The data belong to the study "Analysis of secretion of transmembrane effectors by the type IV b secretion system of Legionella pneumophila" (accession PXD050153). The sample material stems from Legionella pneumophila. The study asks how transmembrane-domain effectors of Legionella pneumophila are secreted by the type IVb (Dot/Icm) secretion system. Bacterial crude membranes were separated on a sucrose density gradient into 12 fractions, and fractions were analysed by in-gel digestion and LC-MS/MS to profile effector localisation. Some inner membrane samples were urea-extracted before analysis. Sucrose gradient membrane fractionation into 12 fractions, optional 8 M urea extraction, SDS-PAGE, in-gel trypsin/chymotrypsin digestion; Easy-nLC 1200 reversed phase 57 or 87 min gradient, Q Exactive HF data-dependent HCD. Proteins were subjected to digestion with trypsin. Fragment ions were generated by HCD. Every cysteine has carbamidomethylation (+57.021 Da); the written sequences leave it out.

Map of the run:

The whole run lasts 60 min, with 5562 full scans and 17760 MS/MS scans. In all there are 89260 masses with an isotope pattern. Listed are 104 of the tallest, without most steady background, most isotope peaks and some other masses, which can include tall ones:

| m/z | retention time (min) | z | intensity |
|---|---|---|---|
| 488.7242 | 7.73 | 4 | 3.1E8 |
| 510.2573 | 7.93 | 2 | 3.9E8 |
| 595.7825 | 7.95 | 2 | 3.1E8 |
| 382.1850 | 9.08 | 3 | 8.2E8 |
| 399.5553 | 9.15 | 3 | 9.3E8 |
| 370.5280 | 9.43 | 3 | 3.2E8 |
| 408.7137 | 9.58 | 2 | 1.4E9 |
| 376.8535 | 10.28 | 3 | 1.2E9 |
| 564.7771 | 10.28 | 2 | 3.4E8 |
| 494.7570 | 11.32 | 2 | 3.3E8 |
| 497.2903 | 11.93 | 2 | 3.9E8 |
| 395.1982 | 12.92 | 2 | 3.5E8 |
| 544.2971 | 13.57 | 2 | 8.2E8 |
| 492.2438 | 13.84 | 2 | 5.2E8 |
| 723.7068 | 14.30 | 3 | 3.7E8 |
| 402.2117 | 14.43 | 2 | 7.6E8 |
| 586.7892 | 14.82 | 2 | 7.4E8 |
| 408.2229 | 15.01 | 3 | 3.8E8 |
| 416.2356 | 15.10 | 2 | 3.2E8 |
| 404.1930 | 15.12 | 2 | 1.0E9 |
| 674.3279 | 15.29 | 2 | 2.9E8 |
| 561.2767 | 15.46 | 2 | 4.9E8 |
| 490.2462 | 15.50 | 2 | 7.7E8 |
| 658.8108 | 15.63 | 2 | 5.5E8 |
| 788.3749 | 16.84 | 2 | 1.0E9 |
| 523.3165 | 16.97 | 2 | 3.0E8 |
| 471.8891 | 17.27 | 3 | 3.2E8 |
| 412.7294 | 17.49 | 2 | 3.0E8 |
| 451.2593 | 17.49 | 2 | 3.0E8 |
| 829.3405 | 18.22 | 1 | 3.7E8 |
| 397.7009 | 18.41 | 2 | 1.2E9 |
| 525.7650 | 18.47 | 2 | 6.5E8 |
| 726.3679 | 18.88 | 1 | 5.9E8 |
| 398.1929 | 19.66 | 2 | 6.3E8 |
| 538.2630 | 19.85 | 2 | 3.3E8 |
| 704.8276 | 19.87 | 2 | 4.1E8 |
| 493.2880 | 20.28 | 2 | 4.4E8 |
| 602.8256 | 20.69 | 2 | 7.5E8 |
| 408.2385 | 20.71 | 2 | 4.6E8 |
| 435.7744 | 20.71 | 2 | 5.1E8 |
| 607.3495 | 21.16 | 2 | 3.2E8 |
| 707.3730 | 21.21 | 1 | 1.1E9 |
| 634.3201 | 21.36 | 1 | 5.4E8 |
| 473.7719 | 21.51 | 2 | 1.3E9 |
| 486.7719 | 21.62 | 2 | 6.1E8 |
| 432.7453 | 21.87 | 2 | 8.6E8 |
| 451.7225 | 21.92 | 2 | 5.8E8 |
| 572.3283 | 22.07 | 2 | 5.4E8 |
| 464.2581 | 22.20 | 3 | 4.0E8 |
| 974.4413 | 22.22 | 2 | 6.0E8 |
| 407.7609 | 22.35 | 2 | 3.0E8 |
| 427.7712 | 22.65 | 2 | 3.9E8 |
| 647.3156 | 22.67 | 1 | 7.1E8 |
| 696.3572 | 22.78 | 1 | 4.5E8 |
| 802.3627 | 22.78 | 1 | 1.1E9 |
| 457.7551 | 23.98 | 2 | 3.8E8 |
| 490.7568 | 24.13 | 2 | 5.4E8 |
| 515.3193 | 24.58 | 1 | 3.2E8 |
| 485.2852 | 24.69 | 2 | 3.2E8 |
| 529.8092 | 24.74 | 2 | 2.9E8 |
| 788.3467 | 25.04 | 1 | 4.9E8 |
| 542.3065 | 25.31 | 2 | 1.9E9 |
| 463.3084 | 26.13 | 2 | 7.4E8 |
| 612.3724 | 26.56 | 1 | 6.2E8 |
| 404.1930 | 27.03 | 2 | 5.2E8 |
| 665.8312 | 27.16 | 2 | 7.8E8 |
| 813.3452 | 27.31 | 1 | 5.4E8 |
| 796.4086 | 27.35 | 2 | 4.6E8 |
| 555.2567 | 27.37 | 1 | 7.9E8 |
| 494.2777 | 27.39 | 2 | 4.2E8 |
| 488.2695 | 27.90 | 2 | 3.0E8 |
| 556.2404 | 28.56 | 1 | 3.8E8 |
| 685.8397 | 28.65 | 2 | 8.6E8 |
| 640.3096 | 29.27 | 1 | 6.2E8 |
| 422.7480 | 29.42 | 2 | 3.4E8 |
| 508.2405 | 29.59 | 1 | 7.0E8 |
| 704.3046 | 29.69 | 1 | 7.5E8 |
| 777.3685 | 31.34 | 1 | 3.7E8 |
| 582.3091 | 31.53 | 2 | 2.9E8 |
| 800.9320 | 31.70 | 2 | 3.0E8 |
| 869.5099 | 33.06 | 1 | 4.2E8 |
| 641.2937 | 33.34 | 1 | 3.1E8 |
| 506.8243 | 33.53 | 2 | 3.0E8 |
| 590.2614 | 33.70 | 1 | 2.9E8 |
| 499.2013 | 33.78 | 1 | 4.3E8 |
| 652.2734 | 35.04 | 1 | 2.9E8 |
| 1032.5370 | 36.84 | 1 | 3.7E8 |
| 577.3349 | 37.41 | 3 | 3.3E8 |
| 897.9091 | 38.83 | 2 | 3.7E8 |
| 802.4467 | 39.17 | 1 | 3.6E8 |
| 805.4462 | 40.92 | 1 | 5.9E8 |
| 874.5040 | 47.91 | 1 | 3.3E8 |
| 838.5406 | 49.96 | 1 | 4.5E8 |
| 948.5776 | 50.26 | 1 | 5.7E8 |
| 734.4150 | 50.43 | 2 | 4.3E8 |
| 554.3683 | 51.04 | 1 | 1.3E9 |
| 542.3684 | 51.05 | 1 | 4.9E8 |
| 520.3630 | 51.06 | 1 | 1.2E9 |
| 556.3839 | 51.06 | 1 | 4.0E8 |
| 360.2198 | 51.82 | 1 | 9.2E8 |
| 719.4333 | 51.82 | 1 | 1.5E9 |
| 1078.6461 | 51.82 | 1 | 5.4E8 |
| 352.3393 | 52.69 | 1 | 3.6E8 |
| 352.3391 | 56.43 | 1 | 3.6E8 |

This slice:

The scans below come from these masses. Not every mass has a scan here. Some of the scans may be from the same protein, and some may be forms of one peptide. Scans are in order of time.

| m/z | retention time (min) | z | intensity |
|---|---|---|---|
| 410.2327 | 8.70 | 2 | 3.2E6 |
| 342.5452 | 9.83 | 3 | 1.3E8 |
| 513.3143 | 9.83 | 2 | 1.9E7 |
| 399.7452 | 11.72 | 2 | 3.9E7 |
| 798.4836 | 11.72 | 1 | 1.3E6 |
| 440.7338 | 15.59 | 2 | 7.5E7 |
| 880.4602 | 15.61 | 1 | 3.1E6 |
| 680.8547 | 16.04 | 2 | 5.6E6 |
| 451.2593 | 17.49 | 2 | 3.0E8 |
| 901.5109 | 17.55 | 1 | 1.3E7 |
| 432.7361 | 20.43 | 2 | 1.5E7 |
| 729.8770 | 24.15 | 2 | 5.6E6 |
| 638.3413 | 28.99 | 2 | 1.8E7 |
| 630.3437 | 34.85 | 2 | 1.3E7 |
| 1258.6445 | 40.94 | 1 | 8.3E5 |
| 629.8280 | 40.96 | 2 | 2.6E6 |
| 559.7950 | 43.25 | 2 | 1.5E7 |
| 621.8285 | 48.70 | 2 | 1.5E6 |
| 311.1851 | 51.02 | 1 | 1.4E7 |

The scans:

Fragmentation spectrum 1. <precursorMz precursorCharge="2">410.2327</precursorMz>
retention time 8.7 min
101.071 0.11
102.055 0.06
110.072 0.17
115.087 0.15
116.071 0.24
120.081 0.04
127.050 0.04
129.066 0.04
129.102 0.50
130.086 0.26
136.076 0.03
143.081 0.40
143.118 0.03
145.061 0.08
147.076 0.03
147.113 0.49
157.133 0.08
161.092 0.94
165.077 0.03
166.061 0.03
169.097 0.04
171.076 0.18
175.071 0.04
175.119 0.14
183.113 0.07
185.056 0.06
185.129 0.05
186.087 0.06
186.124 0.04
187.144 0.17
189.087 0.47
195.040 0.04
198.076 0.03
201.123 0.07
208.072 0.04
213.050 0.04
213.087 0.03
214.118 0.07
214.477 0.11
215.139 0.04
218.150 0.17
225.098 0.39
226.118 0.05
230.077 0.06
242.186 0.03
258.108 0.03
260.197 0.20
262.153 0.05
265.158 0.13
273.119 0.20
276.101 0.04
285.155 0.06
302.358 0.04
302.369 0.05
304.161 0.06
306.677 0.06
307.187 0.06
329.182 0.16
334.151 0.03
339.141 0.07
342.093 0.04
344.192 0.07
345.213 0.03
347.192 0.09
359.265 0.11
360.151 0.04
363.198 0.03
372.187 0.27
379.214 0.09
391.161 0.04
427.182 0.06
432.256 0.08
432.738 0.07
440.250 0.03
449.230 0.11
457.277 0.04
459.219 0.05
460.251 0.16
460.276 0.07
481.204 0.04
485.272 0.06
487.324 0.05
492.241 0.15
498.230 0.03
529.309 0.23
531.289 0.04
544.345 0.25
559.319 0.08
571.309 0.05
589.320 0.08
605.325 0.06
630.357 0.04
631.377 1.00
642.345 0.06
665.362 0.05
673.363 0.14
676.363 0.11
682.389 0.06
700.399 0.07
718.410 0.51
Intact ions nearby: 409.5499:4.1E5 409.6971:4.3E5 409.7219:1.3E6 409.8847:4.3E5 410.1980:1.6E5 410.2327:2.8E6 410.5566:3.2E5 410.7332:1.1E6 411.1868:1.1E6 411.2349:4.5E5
Leading candidate: TSSGQVIK
Reliability: 99%
Peak annotations: 147.113 y1+, 260.197 y2+, 359.265 y3+, 487.324 y4+, 544.345 y5+, 631.377 y6+, 718.410 y7+, 189.087 b2+, 129.102 y1-H2O+, 130.086 y1-NH3+, 242.186 y2-H2O+, 307.187 y6-H2O++, 700.399 y7-H2O+, 171.076 b2-H2O+, 258.108 b3-H2O+, 161.092 a2+, 273.119 int SGQ, 285.155 int GQV, 360.151 int SSGQ, 372.187 int SGQV, 101.071 Q immonium

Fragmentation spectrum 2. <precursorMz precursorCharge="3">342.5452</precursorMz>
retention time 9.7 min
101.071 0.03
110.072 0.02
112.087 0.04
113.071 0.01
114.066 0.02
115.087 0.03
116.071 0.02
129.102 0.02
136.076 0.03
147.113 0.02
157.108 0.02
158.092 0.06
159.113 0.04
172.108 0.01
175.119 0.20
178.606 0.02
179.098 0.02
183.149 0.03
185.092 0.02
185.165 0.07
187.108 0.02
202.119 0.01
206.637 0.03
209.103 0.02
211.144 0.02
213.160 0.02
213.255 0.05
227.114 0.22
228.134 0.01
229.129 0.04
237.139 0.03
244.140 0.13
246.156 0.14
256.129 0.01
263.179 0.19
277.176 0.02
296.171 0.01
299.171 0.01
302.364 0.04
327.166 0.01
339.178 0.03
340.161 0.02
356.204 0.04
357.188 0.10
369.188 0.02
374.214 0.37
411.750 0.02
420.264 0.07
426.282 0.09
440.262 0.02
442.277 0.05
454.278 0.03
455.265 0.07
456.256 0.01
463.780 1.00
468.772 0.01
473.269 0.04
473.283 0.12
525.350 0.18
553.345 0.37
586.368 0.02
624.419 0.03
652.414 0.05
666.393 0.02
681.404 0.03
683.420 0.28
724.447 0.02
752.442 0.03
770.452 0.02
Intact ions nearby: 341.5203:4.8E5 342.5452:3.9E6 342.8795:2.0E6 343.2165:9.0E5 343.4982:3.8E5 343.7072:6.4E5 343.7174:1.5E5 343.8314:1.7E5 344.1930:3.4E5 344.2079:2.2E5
Leading candidate: VSRPIVQAR
Reliability: 99%
Peak annotations: 175.119 y1+, 246.156 y2+, 374.214 y3+, 473.283 y4+, 586.368 y5+, 683.420 y6+, 420.264 y7++, 463.780 y8++, 187.108 b2+, 172.108 b3++, 440.262 b4+, 553.345 b5+, 277.176 b5++, 652.414 b6+, 157.108 y1-H2O+, 158.092 y1-NH3+, 229.129 y2-NH3+, 356.204 y3-H2O+, 357.188 y3-NH3+, 179.098 y3-NH3++, 456.256 y4-NH3+, 666.393 y6-NH3+, 411.750 y7-NH3++, 455.265 y8-NH3++, 159.113 a2+, 525.350 a5+, 624.419 a6+, 183.149 int PI-CO, 185.165 int IV-CO, 211.144 int PI, 213.160 int IV, 228.134 int VQ, 244.140 int SR, 299.171 int VQA, 454.278 int SRPI, 101.071 Q immonium, 112.087 R-NH3 immonium

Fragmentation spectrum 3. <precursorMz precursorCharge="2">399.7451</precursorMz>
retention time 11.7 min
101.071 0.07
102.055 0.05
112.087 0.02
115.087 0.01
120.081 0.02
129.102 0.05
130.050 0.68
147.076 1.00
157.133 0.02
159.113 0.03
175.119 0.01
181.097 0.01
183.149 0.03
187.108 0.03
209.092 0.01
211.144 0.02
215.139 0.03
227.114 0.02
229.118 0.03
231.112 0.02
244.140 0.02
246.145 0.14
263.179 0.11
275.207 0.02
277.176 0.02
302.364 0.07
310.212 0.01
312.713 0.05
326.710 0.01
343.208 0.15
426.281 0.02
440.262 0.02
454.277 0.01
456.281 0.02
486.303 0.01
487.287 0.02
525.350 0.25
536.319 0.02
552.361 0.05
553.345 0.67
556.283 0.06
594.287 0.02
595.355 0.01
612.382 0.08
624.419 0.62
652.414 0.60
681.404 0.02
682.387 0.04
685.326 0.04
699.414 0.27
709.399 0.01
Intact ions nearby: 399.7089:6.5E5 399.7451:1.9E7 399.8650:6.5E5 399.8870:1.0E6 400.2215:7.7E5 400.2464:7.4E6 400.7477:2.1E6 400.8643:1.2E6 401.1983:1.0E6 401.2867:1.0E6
Compared with scan 2, the neutral mass is about 227.14 Da lighter. The peaks in common include that scan's b2+, b4+, b5+, b5++ and b6+. Shifted by that mass: that scan's y3+ to 147.076 (y1+ here), y4+ to 246.145 (y2+ here), y6+ to 456.281 (y4+ here).
Leading candidate: VSRPIVQ
Reliability: 99%
Peak annotations: 147.076 y1+, 246.145 y2+, 456.281 y4+, 612.382 y5+, 699.414 y6+, 187.108 b2+, 343.208 b3+, 440.262 b4+, 553.345 b5+, 277.176 b5++, 652.414 b6+, 326.710 b6++, 130.050 y1-NH3+, 229.118 y2-NH3+, 595.355 y5-NH3+, 681.404 y6-H2O+, 682.387 y6-NH3+, 536.319 b5-NH3+, 159.113 a2+, 525.350 a5+, 624.419 a6+, 183.149 int PI-CO, 211.144 int PI, 244.140 int SR, 310.212 int PIV, 454.277 int SRPI, 101.071 Q immonium, 112.087 R-NH3 immonium

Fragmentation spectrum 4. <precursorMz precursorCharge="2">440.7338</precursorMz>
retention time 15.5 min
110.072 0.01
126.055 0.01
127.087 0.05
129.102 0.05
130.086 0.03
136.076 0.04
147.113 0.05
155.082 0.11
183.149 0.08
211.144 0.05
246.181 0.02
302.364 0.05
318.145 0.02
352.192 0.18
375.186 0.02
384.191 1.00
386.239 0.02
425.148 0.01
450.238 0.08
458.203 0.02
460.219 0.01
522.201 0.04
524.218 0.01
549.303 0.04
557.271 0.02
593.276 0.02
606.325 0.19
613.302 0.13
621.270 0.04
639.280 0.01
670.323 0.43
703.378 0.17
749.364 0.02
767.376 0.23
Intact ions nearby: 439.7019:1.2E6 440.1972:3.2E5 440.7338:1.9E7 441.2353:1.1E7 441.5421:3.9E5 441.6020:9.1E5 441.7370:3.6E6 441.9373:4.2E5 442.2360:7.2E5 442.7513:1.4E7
Leading candidate: IPGYGM(+15.99)VK
Reliability: 99%
Peak annotations: 147.113 y1+, 246.181 y2+, 450.238 y4+, 613.302 y5+, 670.323 y6+, 767.376 y7+, 384.191 y7++, 211.144 b2+, 129.102 y1-H2O+, 130.086 y1-NH3+, 386.239 y4-CH4SO+, 549.303 y5-CH4SO+, 606.325 y6-CH4SO+, 703.378 y7-CH4SO+, 352.192 y7-CH4SO++, 183.149 a2+, 127.087 int PG-CO, 155.082 int PG, 318.145 int PGY, 425.148 int GYGM(+15.99), 522.201 int PGYGM(+15.99), 621.270 int PGYGM(+15.99)V, 136.076 Y immonium

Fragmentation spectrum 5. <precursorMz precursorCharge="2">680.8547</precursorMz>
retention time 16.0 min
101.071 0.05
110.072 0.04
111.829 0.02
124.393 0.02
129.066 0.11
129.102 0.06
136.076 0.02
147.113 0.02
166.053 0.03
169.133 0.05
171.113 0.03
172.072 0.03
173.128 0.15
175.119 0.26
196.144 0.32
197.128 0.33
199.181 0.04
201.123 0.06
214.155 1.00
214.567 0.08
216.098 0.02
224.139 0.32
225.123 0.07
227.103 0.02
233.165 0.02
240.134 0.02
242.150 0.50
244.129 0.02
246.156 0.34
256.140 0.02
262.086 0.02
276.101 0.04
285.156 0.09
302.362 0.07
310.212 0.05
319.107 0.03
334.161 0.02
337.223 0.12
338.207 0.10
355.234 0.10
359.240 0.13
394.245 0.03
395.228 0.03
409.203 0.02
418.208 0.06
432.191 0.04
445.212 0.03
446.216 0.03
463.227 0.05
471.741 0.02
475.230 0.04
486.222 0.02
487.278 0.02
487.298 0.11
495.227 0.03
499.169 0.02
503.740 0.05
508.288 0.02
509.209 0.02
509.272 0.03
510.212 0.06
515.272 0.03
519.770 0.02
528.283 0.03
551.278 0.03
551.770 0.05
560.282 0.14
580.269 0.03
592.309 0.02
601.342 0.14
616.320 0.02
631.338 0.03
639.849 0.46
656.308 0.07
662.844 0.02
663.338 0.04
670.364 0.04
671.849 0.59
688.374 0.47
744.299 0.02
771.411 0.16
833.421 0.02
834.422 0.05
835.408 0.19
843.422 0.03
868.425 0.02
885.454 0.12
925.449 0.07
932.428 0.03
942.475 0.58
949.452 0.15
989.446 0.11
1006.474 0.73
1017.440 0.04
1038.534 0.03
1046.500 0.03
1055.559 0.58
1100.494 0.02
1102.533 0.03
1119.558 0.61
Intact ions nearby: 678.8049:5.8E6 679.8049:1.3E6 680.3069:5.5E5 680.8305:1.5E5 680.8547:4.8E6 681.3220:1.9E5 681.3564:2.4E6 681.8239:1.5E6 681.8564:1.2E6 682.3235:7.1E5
Leading candidate: QIIGNM(+15.99)SNQIAR
Reliability: 99%
Peak annotations: 175.119 y1+, 246.156 y2+, 359.240 y3+, 487.298 y4+, 601.342 y5+, 688.374 y6+, 835.408 y7+, 418.208 y7++, 949.452 y8+, 475.230 y8++, 1006.474 y9+, 503.740 y9++, 1119.558 y10+, 560.282 y10++, 242.150 b2+, 355.234 b3+, 670.364 y6-H2O+, 771.411 y7-CH4SO+, 409.203 y7-H2O++, 885.454 y8-CH4SO+, 932.428 y8-NH3+, 942.475 y9-CH4SO+, 989.446 y9-NH3+, 471.741 y9-CH4SO++, 495.227 y9-NH3++, 1055.559 y10-CH4SO+, 1102.533 y10-NH3+, 528.283 y10-CH4SO++, 551.278 y10-H2O++, 551.770 y10-NH3++, 224.139 b2-H2O+, 225.123 b2-NH3+, 337.223 b3-H2O+, 338.207 b3-NH3+, 394.245 b4-H2O+, 395.228 b4-NH3+, 508.288 b5-H2O+, 509.272 b5-NH3+, 656.308 b6-NH3+, 101.071 a1+, 214.155 a2+, 671.849 p-H2O++, 171.113 int IG, 172.072 int GN, 262.086 int NM(+15.99), 285.156 int IGN, 319.107 int GNM(+15.99), 432.191 int IGNM(+15.99)

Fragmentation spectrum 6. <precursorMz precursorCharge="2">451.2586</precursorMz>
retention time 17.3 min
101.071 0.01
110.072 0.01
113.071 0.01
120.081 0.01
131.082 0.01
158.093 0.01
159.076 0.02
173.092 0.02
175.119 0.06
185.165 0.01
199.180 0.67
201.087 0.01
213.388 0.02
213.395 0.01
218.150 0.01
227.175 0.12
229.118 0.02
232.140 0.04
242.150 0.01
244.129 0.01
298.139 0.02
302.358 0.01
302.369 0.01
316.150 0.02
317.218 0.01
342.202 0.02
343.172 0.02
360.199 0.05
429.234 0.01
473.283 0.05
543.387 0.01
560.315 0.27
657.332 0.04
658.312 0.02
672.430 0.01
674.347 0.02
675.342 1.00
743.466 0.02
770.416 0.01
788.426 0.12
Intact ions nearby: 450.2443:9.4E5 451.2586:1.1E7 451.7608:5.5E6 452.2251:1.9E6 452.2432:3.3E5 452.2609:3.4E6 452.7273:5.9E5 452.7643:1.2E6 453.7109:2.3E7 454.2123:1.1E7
Leading candidate: LIDSLQGR
Reliability: 99%
Peak annotations: 175.119 y1+, 232.140 y2+, 360.199 y3+, 473.283 y4+, 560.315 y5+, 675.342 y6+, 788.426 y7+, 227.175 b2+, 342.202 b3+, 429.234 b4+, 158.093 y1-NH3+, 343.172 y3-NH3+, 657.332 y6-H2O+, 658.312 y6-NH3+, 770.416 y7-H2O+, 199.180 a2+, 229.118 int ID, 242.150 int LQ, 298.139 int IDS-H2O, 316.150 int IDS, 101.071 Q immonium

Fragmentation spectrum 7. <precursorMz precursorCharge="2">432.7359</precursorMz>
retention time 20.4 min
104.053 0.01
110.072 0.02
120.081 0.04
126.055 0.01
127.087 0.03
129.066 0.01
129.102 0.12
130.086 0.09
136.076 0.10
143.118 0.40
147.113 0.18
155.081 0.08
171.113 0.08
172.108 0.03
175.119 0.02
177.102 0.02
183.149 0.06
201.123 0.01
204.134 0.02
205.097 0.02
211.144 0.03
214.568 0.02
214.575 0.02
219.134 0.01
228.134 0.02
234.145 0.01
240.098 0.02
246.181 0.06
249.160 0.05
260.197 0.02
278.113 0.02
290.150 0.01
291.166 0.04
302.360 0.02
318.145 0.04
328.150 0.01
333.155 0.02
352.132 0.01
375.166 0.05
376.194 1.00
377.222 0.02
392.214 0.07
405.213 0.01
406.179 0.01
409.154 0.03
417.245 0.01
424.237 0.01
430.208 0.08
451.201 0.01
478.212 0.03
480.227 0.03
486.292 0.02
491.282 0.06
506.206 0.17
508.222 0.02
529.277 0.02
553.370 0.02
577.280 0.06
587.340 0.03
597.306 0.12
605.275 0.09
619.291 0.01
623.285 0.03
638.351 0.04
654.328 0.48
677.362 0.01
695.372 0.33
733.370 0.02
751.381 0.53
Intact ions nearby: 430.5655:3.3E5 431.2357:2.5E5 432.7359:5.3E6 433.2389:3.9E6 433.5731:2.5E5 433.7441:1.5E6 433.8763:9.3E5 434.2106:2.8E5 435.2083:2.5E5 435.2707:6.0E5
Compared with scan 4, the neutral mass is about 16.00 Da lighter. Recurring here: that scan's b2+, y1+ and y2+. Shifted by that mass, divided by the ion's charge: that scan's y5+ to 597.306, y6+ to 654.328, y7+ to 751.381, y7++ to 376.194.
Leading candidate: IPGYGMVK
Reliability: 99%
Peak annotations: 147.113 y1+, 246.181 y2+, 377.222 y3+, 597.306 y5+, 654.328 y6+, 751.381 y7+, 376.194 y7++, 211.144 b2+, 619.291 b6+, 129.102 y1-H2O+, 130.086 y1-NH3+, 183.149 a2+, 127.087 int PG-CO, 155.081 int PG, 278.113 int GYG, 318.145 int PGY, 352.132 int YGM, 375.166 int PGYG, 409.154 int GYGM, 451.201 int YGMV, 506.206 int PGYGM, 605.275 int PGYGMV, 104.053 M immonium, 136.076 Y immonium

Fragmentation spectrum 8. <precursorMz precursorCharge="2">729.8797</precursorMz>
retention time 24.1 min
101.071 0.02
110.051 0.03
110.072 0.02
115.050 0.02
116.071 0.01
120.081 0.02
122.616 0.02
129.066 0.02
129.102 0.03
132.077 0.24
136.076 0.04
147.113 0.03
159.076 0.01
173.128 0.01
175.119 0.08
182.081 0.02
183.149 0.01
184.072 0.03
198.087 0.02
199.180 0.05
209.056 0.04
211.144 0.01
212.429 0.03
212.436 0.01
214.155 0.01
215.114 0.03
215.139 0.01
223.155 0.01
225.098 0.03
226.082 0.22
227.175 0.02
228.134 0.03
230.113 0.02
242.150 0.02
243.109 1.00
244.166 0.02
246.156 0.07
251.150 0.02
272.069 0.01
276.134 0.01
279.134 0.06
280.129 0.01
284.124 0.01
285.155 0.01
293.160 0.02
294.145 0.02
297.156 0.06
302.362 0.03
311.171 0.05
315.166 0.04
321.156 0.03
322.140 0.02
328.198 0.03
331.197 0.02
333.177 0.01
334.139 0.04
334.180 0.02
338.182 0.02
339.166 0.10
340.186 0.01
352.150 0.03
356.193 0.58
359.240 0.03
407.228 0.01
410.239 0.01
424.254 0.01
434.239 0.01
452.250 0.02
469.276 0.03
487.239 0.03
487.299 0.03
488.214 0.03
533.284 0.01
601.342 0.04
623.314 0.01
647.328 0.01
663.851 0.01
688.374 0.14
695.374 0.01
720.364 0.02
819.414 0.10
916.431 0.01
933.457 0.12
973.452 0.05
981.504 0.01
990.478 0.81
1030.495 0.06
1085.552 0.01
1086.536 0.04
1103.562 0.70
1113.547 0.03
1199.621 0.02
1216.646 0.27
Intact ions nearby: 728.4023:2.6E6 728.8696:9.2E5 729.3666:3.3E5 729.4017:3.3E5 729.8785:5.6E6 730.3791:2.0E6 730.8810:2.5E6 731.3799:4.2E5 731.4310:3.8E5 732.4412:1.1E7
Against scan 5, the neutral mass is about 98.05 Da heavier. Shared peaks include that scan's y1+, y2+, y3+, y4+, y5+ and y6+. Shifted by that mass: that scan's y7+ to 933.457 (y8+ here).
Leading candidate: NQIIGNMSNQIAR
Reliability: 99%
Peak annotations: 175.119 y1+, 246.156 y2+, 359.240 y3+, 487.299 y4+, 601.342 y5+, 688.374 y6+, 819.414 y7+, 933.457 y8+, 990.478 y9+, 1103.562 y10+, 1216.646 y11+, 243.109 b2+, 356.193 b3+, 469.276 b4+, 916.431 y8-NH3+, 973.452 y9-NH3+, 1085.552 y10-H2O+, 1086.536 y10-NH3+, 1199.621 y11-NH3+, 663.851 y12-H2O++, 225.098 b2-H2O+, 226.082 b2-NH3+, 338.182 b3-H2O+, 339.166 b3-NH3+, 452.250 b4-NH3+, 623.314 b6-NH3+, 215.114 a2+, 328.198 a3+, 199.180 int II-CO, 214.155 int QI-CO, 227.175 int II, 242.150 int QI, 285.155 int IGN, 101.071 Q immonium

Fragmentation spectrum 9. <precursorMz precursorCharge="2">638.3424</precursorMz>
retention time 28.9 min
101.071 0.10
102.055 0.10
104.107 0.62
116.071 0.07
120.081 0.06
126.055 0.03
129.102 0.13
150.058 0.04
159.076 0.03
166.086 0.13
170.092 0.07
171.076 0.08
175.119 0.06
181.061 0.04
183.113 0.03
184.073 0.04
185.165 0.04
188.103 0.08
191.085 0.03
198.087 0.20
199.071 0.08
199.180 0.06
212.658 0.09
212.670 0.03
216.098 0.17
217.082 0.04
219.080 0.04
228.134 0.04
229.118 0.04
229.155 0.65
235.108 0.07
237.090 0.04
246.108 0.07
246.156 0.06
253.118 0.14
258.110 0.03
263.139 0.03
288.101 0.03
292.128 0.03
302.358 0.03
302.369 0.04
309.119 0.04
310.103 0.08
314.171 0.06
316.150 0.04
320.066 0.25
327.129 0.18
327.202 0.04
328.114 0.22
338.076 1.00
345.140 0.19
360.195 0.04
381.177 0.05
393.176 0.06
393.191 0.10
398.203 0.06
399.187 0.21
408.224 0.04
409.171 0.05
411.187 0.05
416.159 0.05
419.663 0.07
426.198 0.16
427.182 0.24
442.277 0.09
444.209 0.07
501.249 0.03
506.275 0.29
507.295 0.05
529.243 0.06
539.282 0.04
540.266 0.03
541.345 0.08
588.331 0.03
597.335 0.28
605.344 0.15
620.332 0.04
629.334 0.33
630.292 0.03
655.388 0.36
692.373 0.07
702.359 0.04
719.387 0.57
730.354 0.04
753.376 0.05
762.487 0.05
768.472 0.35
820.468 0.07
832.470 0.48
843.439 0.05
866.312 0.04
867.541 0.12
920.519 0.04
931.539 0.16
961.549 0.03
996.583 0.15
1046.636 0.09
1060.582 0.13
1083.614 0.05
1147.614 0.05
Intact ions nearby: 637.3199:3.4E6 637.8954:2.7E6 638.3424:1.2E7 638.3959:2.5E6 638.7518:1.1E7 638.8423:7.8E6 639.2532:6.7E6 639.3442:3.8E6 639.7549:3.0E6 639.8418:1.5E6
Leading candidate: QSEVINVLM(+15.99)AR
Reliability: 99%
Peak annotations: 175.119 y1+, 246.156 y2+, 393.191 y3+, 506.275 y4+, 605.344 y5+, 719.387 y6+, 360.195 y6++, 832.470 y7+, 931.539 y8+, 1060.582 y9+, 1147.614 y10+, 216.098 b2+, 345.140 b3+, 444.209 b4+, 442.277 y4-CH4SO+, 541.345 y5-CH4SO+, 655.388 y6-CH4SO+, 702.359 y6-NH3+, 768.472 y7-CH4SO+, 408.224 y7-NH3++, 867.541 y8-CH4SO+, 996.583 y9-CH4SO+, 1083.614 y10-CH4SO+, 198.087 b2-H2O+, 199.071 b2-NH3+, 327.129 b3-H2O+, 328.114 b3-NH3+, 426.198 b4-H2O+, 427.182 b4-NH3+, 539.282 b5-H2O+, 540.266 b5-NH3+, 753.376 b7-NH3+, 101.071 a1+, 188.103 a2+, 629.334 p-H2O++, 316.150 int SEV, 327.202 int VIN, 102.055 E immonium

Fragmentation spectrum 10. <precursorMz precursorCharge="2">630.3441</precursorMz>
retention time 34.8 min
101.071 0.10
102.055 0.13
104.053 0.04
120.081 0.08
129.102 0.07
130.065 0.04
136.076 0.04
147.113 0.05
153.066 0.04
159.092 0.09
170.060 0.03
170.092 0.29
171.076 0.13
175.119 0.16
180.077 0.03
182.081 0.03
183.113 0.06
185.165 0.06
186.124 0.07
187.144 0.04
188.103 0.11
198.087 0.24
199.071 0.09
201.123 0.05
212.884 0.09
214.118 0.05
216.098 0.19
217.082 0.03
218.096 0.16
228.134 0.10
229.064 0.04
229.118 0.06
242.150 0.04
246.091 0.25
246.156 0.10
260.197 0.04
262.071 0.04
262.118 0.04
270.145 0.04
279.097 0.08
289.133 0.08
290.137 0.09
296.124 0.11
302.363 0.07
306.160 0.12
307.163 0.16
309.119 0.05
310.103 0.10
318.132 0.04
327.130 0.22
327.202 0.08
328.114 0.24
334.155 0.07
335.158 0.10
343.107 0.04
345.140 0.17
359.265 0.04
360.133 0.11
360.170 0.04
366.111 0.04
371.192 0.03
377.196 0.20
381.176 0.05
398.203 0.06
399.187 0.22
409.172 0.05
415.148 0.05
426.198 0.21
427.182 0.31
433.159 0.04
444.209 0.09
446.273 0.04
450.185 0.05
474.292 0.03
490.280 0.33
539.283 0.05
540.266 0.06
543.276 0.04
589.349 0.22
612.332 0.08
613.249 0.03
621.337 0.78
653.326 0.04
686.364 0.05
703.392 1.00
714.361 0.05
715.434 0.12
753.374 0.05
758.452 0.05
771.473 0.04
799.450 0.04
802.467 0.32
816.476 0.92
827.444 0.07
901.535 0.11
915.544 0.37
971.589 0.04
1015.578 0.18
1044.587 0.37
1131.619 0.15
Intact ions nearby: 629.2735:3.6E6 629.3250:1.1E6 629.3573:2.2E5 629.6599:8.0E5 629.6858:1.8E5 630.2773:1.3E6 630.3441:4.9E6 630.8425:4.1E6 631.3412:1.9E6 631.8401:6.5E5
Compared with scan 9, this peptide measures about 16.00 Da lighter. Shared peaks include scan 9's b2+, b3+, b4+, y1+ and y2+. Shifted by that mass: that scan's y3+ to 377.196, y4+ to 490.280, y5+ to 589.349, y6+ to 703.392, y7+ to 816.476.
Leading candidate: QSEVINVLMAR
Reliability: 99%
Peak annotations: 175.119 y1+, 246.156 y2+, 377.196 y3+, 490.280 y4+, 589.349 y5+, 703.392 y6+, 816.476 y7+, 915.544 y8+, 1044.587 y9+, 1131.619 y10+, 216.098 b2+, 345.140 b3+, 444.209 b4+, 360.170 y3-NH3+, 686.364 y6-NH3+, 799.450 y7-NH3+, 198.087 b2-H2O+, 199.071 b2-NH3+, 327.130 b3-H2O+, 328.114 b3-NH3+, 426.198 b4-H2O+, 427.182 b4-NH3+, 539.283 b5-H2O+, 540.266 b5-NH3+, 653.326 b6-H2O+, 753.374 b7-NH3+, 101.071 a1+, 188.103 a2+, 621.337 p-H2O++, 186.124 int NV-CO, 201.123 int EV-CO, 214.118 int NV, 217.082 int SE, 228.134 int IN, 229.118 int EV, 327.202 int VIN, 102.055 E immonium, 104.053 M immonium
Looks chimeric with: NMNVSGALDVLK [z=2] - 147.113 y1+, 246.091 b2+, 260.197 y2+, 359.265 y3+, 360.133 b3+, 474.292 y4+, 715.434 y7+, 802.467 y8+, 901.535 y9+, 1015.578 y10+

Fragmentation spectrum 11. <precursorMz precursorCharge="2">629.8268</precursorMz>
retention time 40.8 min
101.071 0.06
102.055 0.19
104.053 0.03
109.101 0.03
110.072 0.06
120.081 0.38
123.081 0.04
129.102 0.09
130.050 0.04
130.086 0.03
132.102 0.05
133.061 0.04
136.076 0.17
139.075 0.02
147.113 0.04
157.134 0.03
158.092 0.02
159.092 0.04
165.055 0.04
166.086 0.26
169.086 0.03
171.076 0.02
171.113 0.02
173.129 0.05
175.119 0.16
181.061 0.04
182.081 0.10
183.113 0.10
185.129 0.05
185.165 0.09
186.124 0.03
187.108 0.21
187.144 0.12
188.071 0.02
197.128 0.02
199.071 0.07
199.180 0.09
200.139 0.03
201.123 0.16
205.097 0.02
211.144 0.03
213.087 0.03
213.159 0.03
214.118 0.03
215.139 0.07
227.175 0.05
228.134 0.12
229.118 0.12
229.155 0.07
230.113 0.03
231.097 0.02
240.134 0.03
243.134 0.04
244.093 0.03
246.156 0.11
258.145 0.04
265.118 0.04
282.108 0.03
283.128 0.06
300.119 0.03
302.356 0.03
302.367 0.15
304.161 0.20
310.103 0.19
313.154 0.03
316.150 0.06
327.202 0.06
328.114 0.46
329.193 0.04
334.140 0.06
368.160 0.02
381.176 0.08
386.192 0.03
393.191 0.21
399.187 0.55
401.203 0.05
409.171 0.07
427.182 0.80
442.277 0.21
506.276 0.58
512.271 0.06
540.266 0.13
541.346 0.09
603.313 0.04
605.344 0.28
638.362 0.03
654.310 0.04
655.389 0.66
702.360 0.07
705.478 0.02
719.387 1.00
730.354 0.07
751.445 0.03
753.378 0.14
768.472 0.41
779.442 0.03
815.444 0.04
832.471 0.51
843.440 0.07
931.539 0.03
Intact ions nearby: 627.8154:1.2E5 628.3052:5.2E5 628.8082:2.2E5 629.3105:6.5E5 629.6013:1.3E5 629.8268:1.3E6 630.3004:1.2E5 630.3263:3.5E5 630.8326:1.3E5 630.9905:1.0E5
Relative to scan 9, the neutral mass is about 17.03 Da lighter. Recurring here: that scan's y1+, y2+, y3+, y4+, y5+, y6+, y7+ and y8+. Shifted by that mass: that scan's b2+ to 199.071, b3+ to 328.114, b4+ to 427.182.
Leading candidate: (-17.03)-QSEVINVLM(+15.99)AR
Reliability: 99%
Peak annotations: 175.119 y1+, 246.156 y2+, 393.191 y3+, 506.276 y4+, 605.344 y5+, 719.387 y6+, 832.471 y7+, 931.539 y8+, 199.071 b2+, 328.114 b3+, 427.182 b4+, 540.266 b5+, 654.310 b6+, 753.378 b7+, 158.092 y1-NH3+, 329.193 y3-CH4SO+, 442.277 y4-CH4SO+, 541.346 y5-CH4SO+, 655.389 y6-CH4SO+, 702.360 y6-NH3+, 768.472 y7-CH4SO+, 815.444 y7-NH3+, 181.061 b2-H2O+, 310.103 b3-H2O+, 409.171 b4-H2O+, 171.076 a2+, 300.119 a3+, 399.187 a4+, 512.271 a5+, 185.165 int VI-CO, 186.124 int NV-CO, 200.139 int IN-CO, 201.123 int EV-CO, 213.159 int VI, 214.118 int NV, 228.134 int IN, 229.118 int EV, 316.150 int SEV, 327.202 int VIN, 101.071 Q immonium, 102.055 E immonium, 104.053 M immonium

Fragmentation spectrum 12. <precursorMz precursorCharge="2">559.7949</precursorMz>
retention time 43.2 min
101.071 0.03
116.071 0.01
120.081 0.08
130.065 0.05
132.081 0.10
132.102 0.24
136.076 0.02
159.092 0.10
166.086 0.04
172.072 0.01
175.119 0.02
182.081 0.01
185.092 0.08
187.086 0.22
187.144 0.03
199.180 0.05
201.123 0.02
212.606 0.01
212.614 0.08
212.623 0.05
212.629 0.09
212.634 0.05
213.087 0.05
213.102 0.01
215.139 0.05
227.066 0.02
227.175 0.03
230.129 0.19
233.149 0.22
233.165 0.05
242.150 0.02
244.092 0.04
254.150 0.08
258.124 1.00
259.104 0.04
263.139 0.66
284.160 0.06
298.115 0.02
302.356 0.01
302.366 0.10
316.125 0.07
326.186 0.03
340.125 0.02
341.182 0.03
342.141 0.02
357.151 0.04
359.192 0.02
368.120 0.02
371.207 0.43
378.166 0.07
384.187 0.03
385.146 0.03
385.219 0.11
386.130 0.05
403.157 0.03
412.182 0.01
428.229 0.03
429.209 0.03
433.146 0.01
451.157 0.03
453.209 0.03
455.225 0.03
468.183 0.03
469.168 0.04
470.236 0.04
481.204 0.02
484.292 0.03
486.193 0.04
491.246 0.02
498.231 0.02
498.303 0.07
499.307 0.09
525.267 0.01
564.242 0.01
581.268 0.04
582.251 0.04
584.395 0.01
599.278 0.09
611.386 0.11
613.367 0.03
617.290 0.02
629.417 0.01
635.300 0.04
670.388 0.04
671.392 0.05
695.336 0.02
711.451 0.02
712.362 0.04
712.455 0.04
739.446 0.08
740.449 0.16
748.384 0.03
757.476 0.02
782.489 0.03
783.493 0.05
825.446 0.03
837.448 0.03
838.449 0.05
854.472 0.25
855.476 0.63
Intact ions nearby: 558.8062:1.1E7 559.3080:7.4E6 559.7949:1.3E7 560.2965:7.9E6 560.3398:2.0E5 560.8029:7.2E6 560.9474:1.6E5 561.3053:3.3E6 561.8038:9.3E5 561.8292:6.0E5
Leading candidate: AWLIGSNGSTL
Reliability: 99%
Peak annotations: 132.102 y1+, 233.149 y2+, 491.246 y5+, 635.300 y7+, 748.384 y8+, 258.124 b2+, 371.207 b3+, 484.292 b4+, 215.139 y2-H2O+, 359.192 y4-H2O+, 617.290 y7-H2O+, 230.129 a2+, 259.104 int GSN, 316.125 int GSNG, 159.092 W immonium

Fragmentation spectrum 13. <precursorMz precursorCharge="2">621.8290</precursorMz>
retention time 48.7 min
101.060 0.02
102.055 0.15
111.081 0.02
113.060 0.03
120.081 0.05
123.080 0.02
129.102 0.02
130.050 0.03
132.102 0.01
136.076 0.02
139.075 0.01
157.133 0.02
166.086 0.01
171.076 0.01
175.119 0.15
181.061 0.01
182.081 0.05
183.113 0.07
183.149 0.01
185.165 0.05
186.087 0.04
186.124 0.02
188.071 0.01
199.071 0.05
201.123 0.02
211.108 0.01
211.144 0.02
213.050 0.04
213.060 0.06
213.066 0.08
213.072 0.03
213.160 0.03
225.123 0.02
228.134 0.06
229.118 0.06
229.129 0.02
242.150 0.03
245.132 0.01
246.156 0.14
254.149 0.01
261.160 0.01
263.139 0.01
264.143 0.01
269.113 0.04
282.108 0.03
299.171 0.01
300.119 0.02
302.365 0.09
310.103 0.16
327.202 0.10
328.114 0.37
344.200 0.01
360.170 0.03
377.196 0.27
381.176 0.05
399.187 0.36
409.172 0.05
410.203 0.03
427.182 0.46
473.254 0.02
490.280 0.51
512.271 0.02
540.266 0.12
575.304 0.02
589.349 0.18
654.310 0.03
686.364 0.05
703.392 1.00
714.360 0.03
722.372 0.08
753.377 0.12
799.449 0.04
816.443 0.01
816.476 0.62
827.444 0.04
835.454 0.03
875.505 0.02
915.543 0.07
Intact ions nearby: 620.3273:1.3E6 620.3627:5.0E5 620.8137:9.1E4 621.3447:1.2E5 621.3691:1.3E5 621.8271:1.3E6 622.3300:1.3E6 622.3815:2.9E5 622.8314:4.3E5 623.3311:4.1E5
Relative to scan 11, the neutral mass is about 16.00 Da lighter. The peaks in common include scan 11's b2+, b3+, b4+, b5+, b6+, b7+, y1+ and y2+. Moved by the same mass: scan 11's y3+ to 377.196, y4+ to 490.280, y5+ to 589.349, y6+ to 703.392, y7+ to 816.476.
Leading candidate: (-17.03)-QSEVINVLMAR
Reliability: 99%
Peak annotations: 175.119 y1+, 246.156 y2+, 377.196 y3+, 490.280 y4+, 589.349 y5+, 703.392 y6+, 816.476 y7+, 915.543 y8+, 199.071 b2+, 328.114 b3+, 427.182 b4+, 540.266 b5+, 654.310 b6+, 753.377 b7+, 229.129 y2-NH3+, 360.170 y3-NH3+, 473.254 y4-NH3+, 686.364 y6-NH3+, 799.449 y7-NH3+, 181.061 b2-H2O+, 310.103 b3-H2O+, 409.172 b4-H2O+, 171.076 a2+, 300.119 a3+, 399.187 a4+, 512.271 a5+, 185.165 int VI-CO, 201.123 int EV-CO, 211.108 int EV-H2O, 213.160 int VI, 228.134 int IN, 229.118 int EV, 245.132 int LM, 327.202 int VIN, 344.200 int VLM, 102.055 E immonium

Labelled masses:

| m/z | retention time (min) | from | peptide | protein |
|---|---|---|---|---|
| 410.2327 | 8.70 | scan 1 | TSSGQVIK | dotF |
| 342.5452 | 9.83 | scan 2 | VSRPIVQAR | dotF |
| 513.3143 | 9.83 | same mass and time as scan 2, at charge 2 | VSRPIVQAR | dotF |
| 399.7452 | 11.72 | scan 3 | VSRPIVQ | dotF |
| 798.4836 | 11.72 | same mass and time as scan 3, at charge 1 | VSRPIVQ | dotF |
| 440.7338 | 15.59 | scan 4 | IPGYGM(+15.99)VK | dotF |
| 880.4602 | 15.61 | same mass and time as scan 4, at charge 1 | IPGYGM(+15.99)VK | dotF |
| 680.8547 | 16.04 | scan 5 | QIIGNM(+15.99)SNQIAR | dotF |
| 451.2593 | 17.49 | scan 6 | LIDSLQGR | dotF |
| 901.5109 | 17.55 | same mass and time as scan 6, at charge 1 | LIDSLQGR | dotF |
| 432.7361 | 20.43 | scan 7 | IPGYGMVK | dotF |
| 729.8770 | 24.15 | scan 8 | NQIIGNMSNQIAR | dotF |
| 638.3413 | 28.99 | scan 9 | QSEVINVLM(+15.99)AR | dotF |
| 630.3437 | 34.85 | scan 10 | QSEVINVLMAR | dotF |
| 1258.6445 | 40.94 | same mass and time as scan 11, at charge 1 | (-17.03)-QSEVINVLM(+15.99)AR | dotF |
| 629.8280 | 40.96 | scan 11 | (-17.03)-QSEVINVLM(+15.99)AR | dotF |
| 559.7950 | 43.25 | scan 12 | AWLIGSNGSTL | dotF |
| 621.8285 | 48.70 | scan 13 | (-17.03)-QSEVINVLMAR | dotF |
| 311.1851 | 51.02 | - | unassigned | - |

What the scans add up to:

- Scans 1, 2, 3, 4, 5, 6, 7, 8, 9, 10, 11, 12 and 13: 9 peptides of DotF (dotF, O54615). These scans cover residues 167-190, 199-207, 220-230, 238-253 and 256-263 of its 269 residues.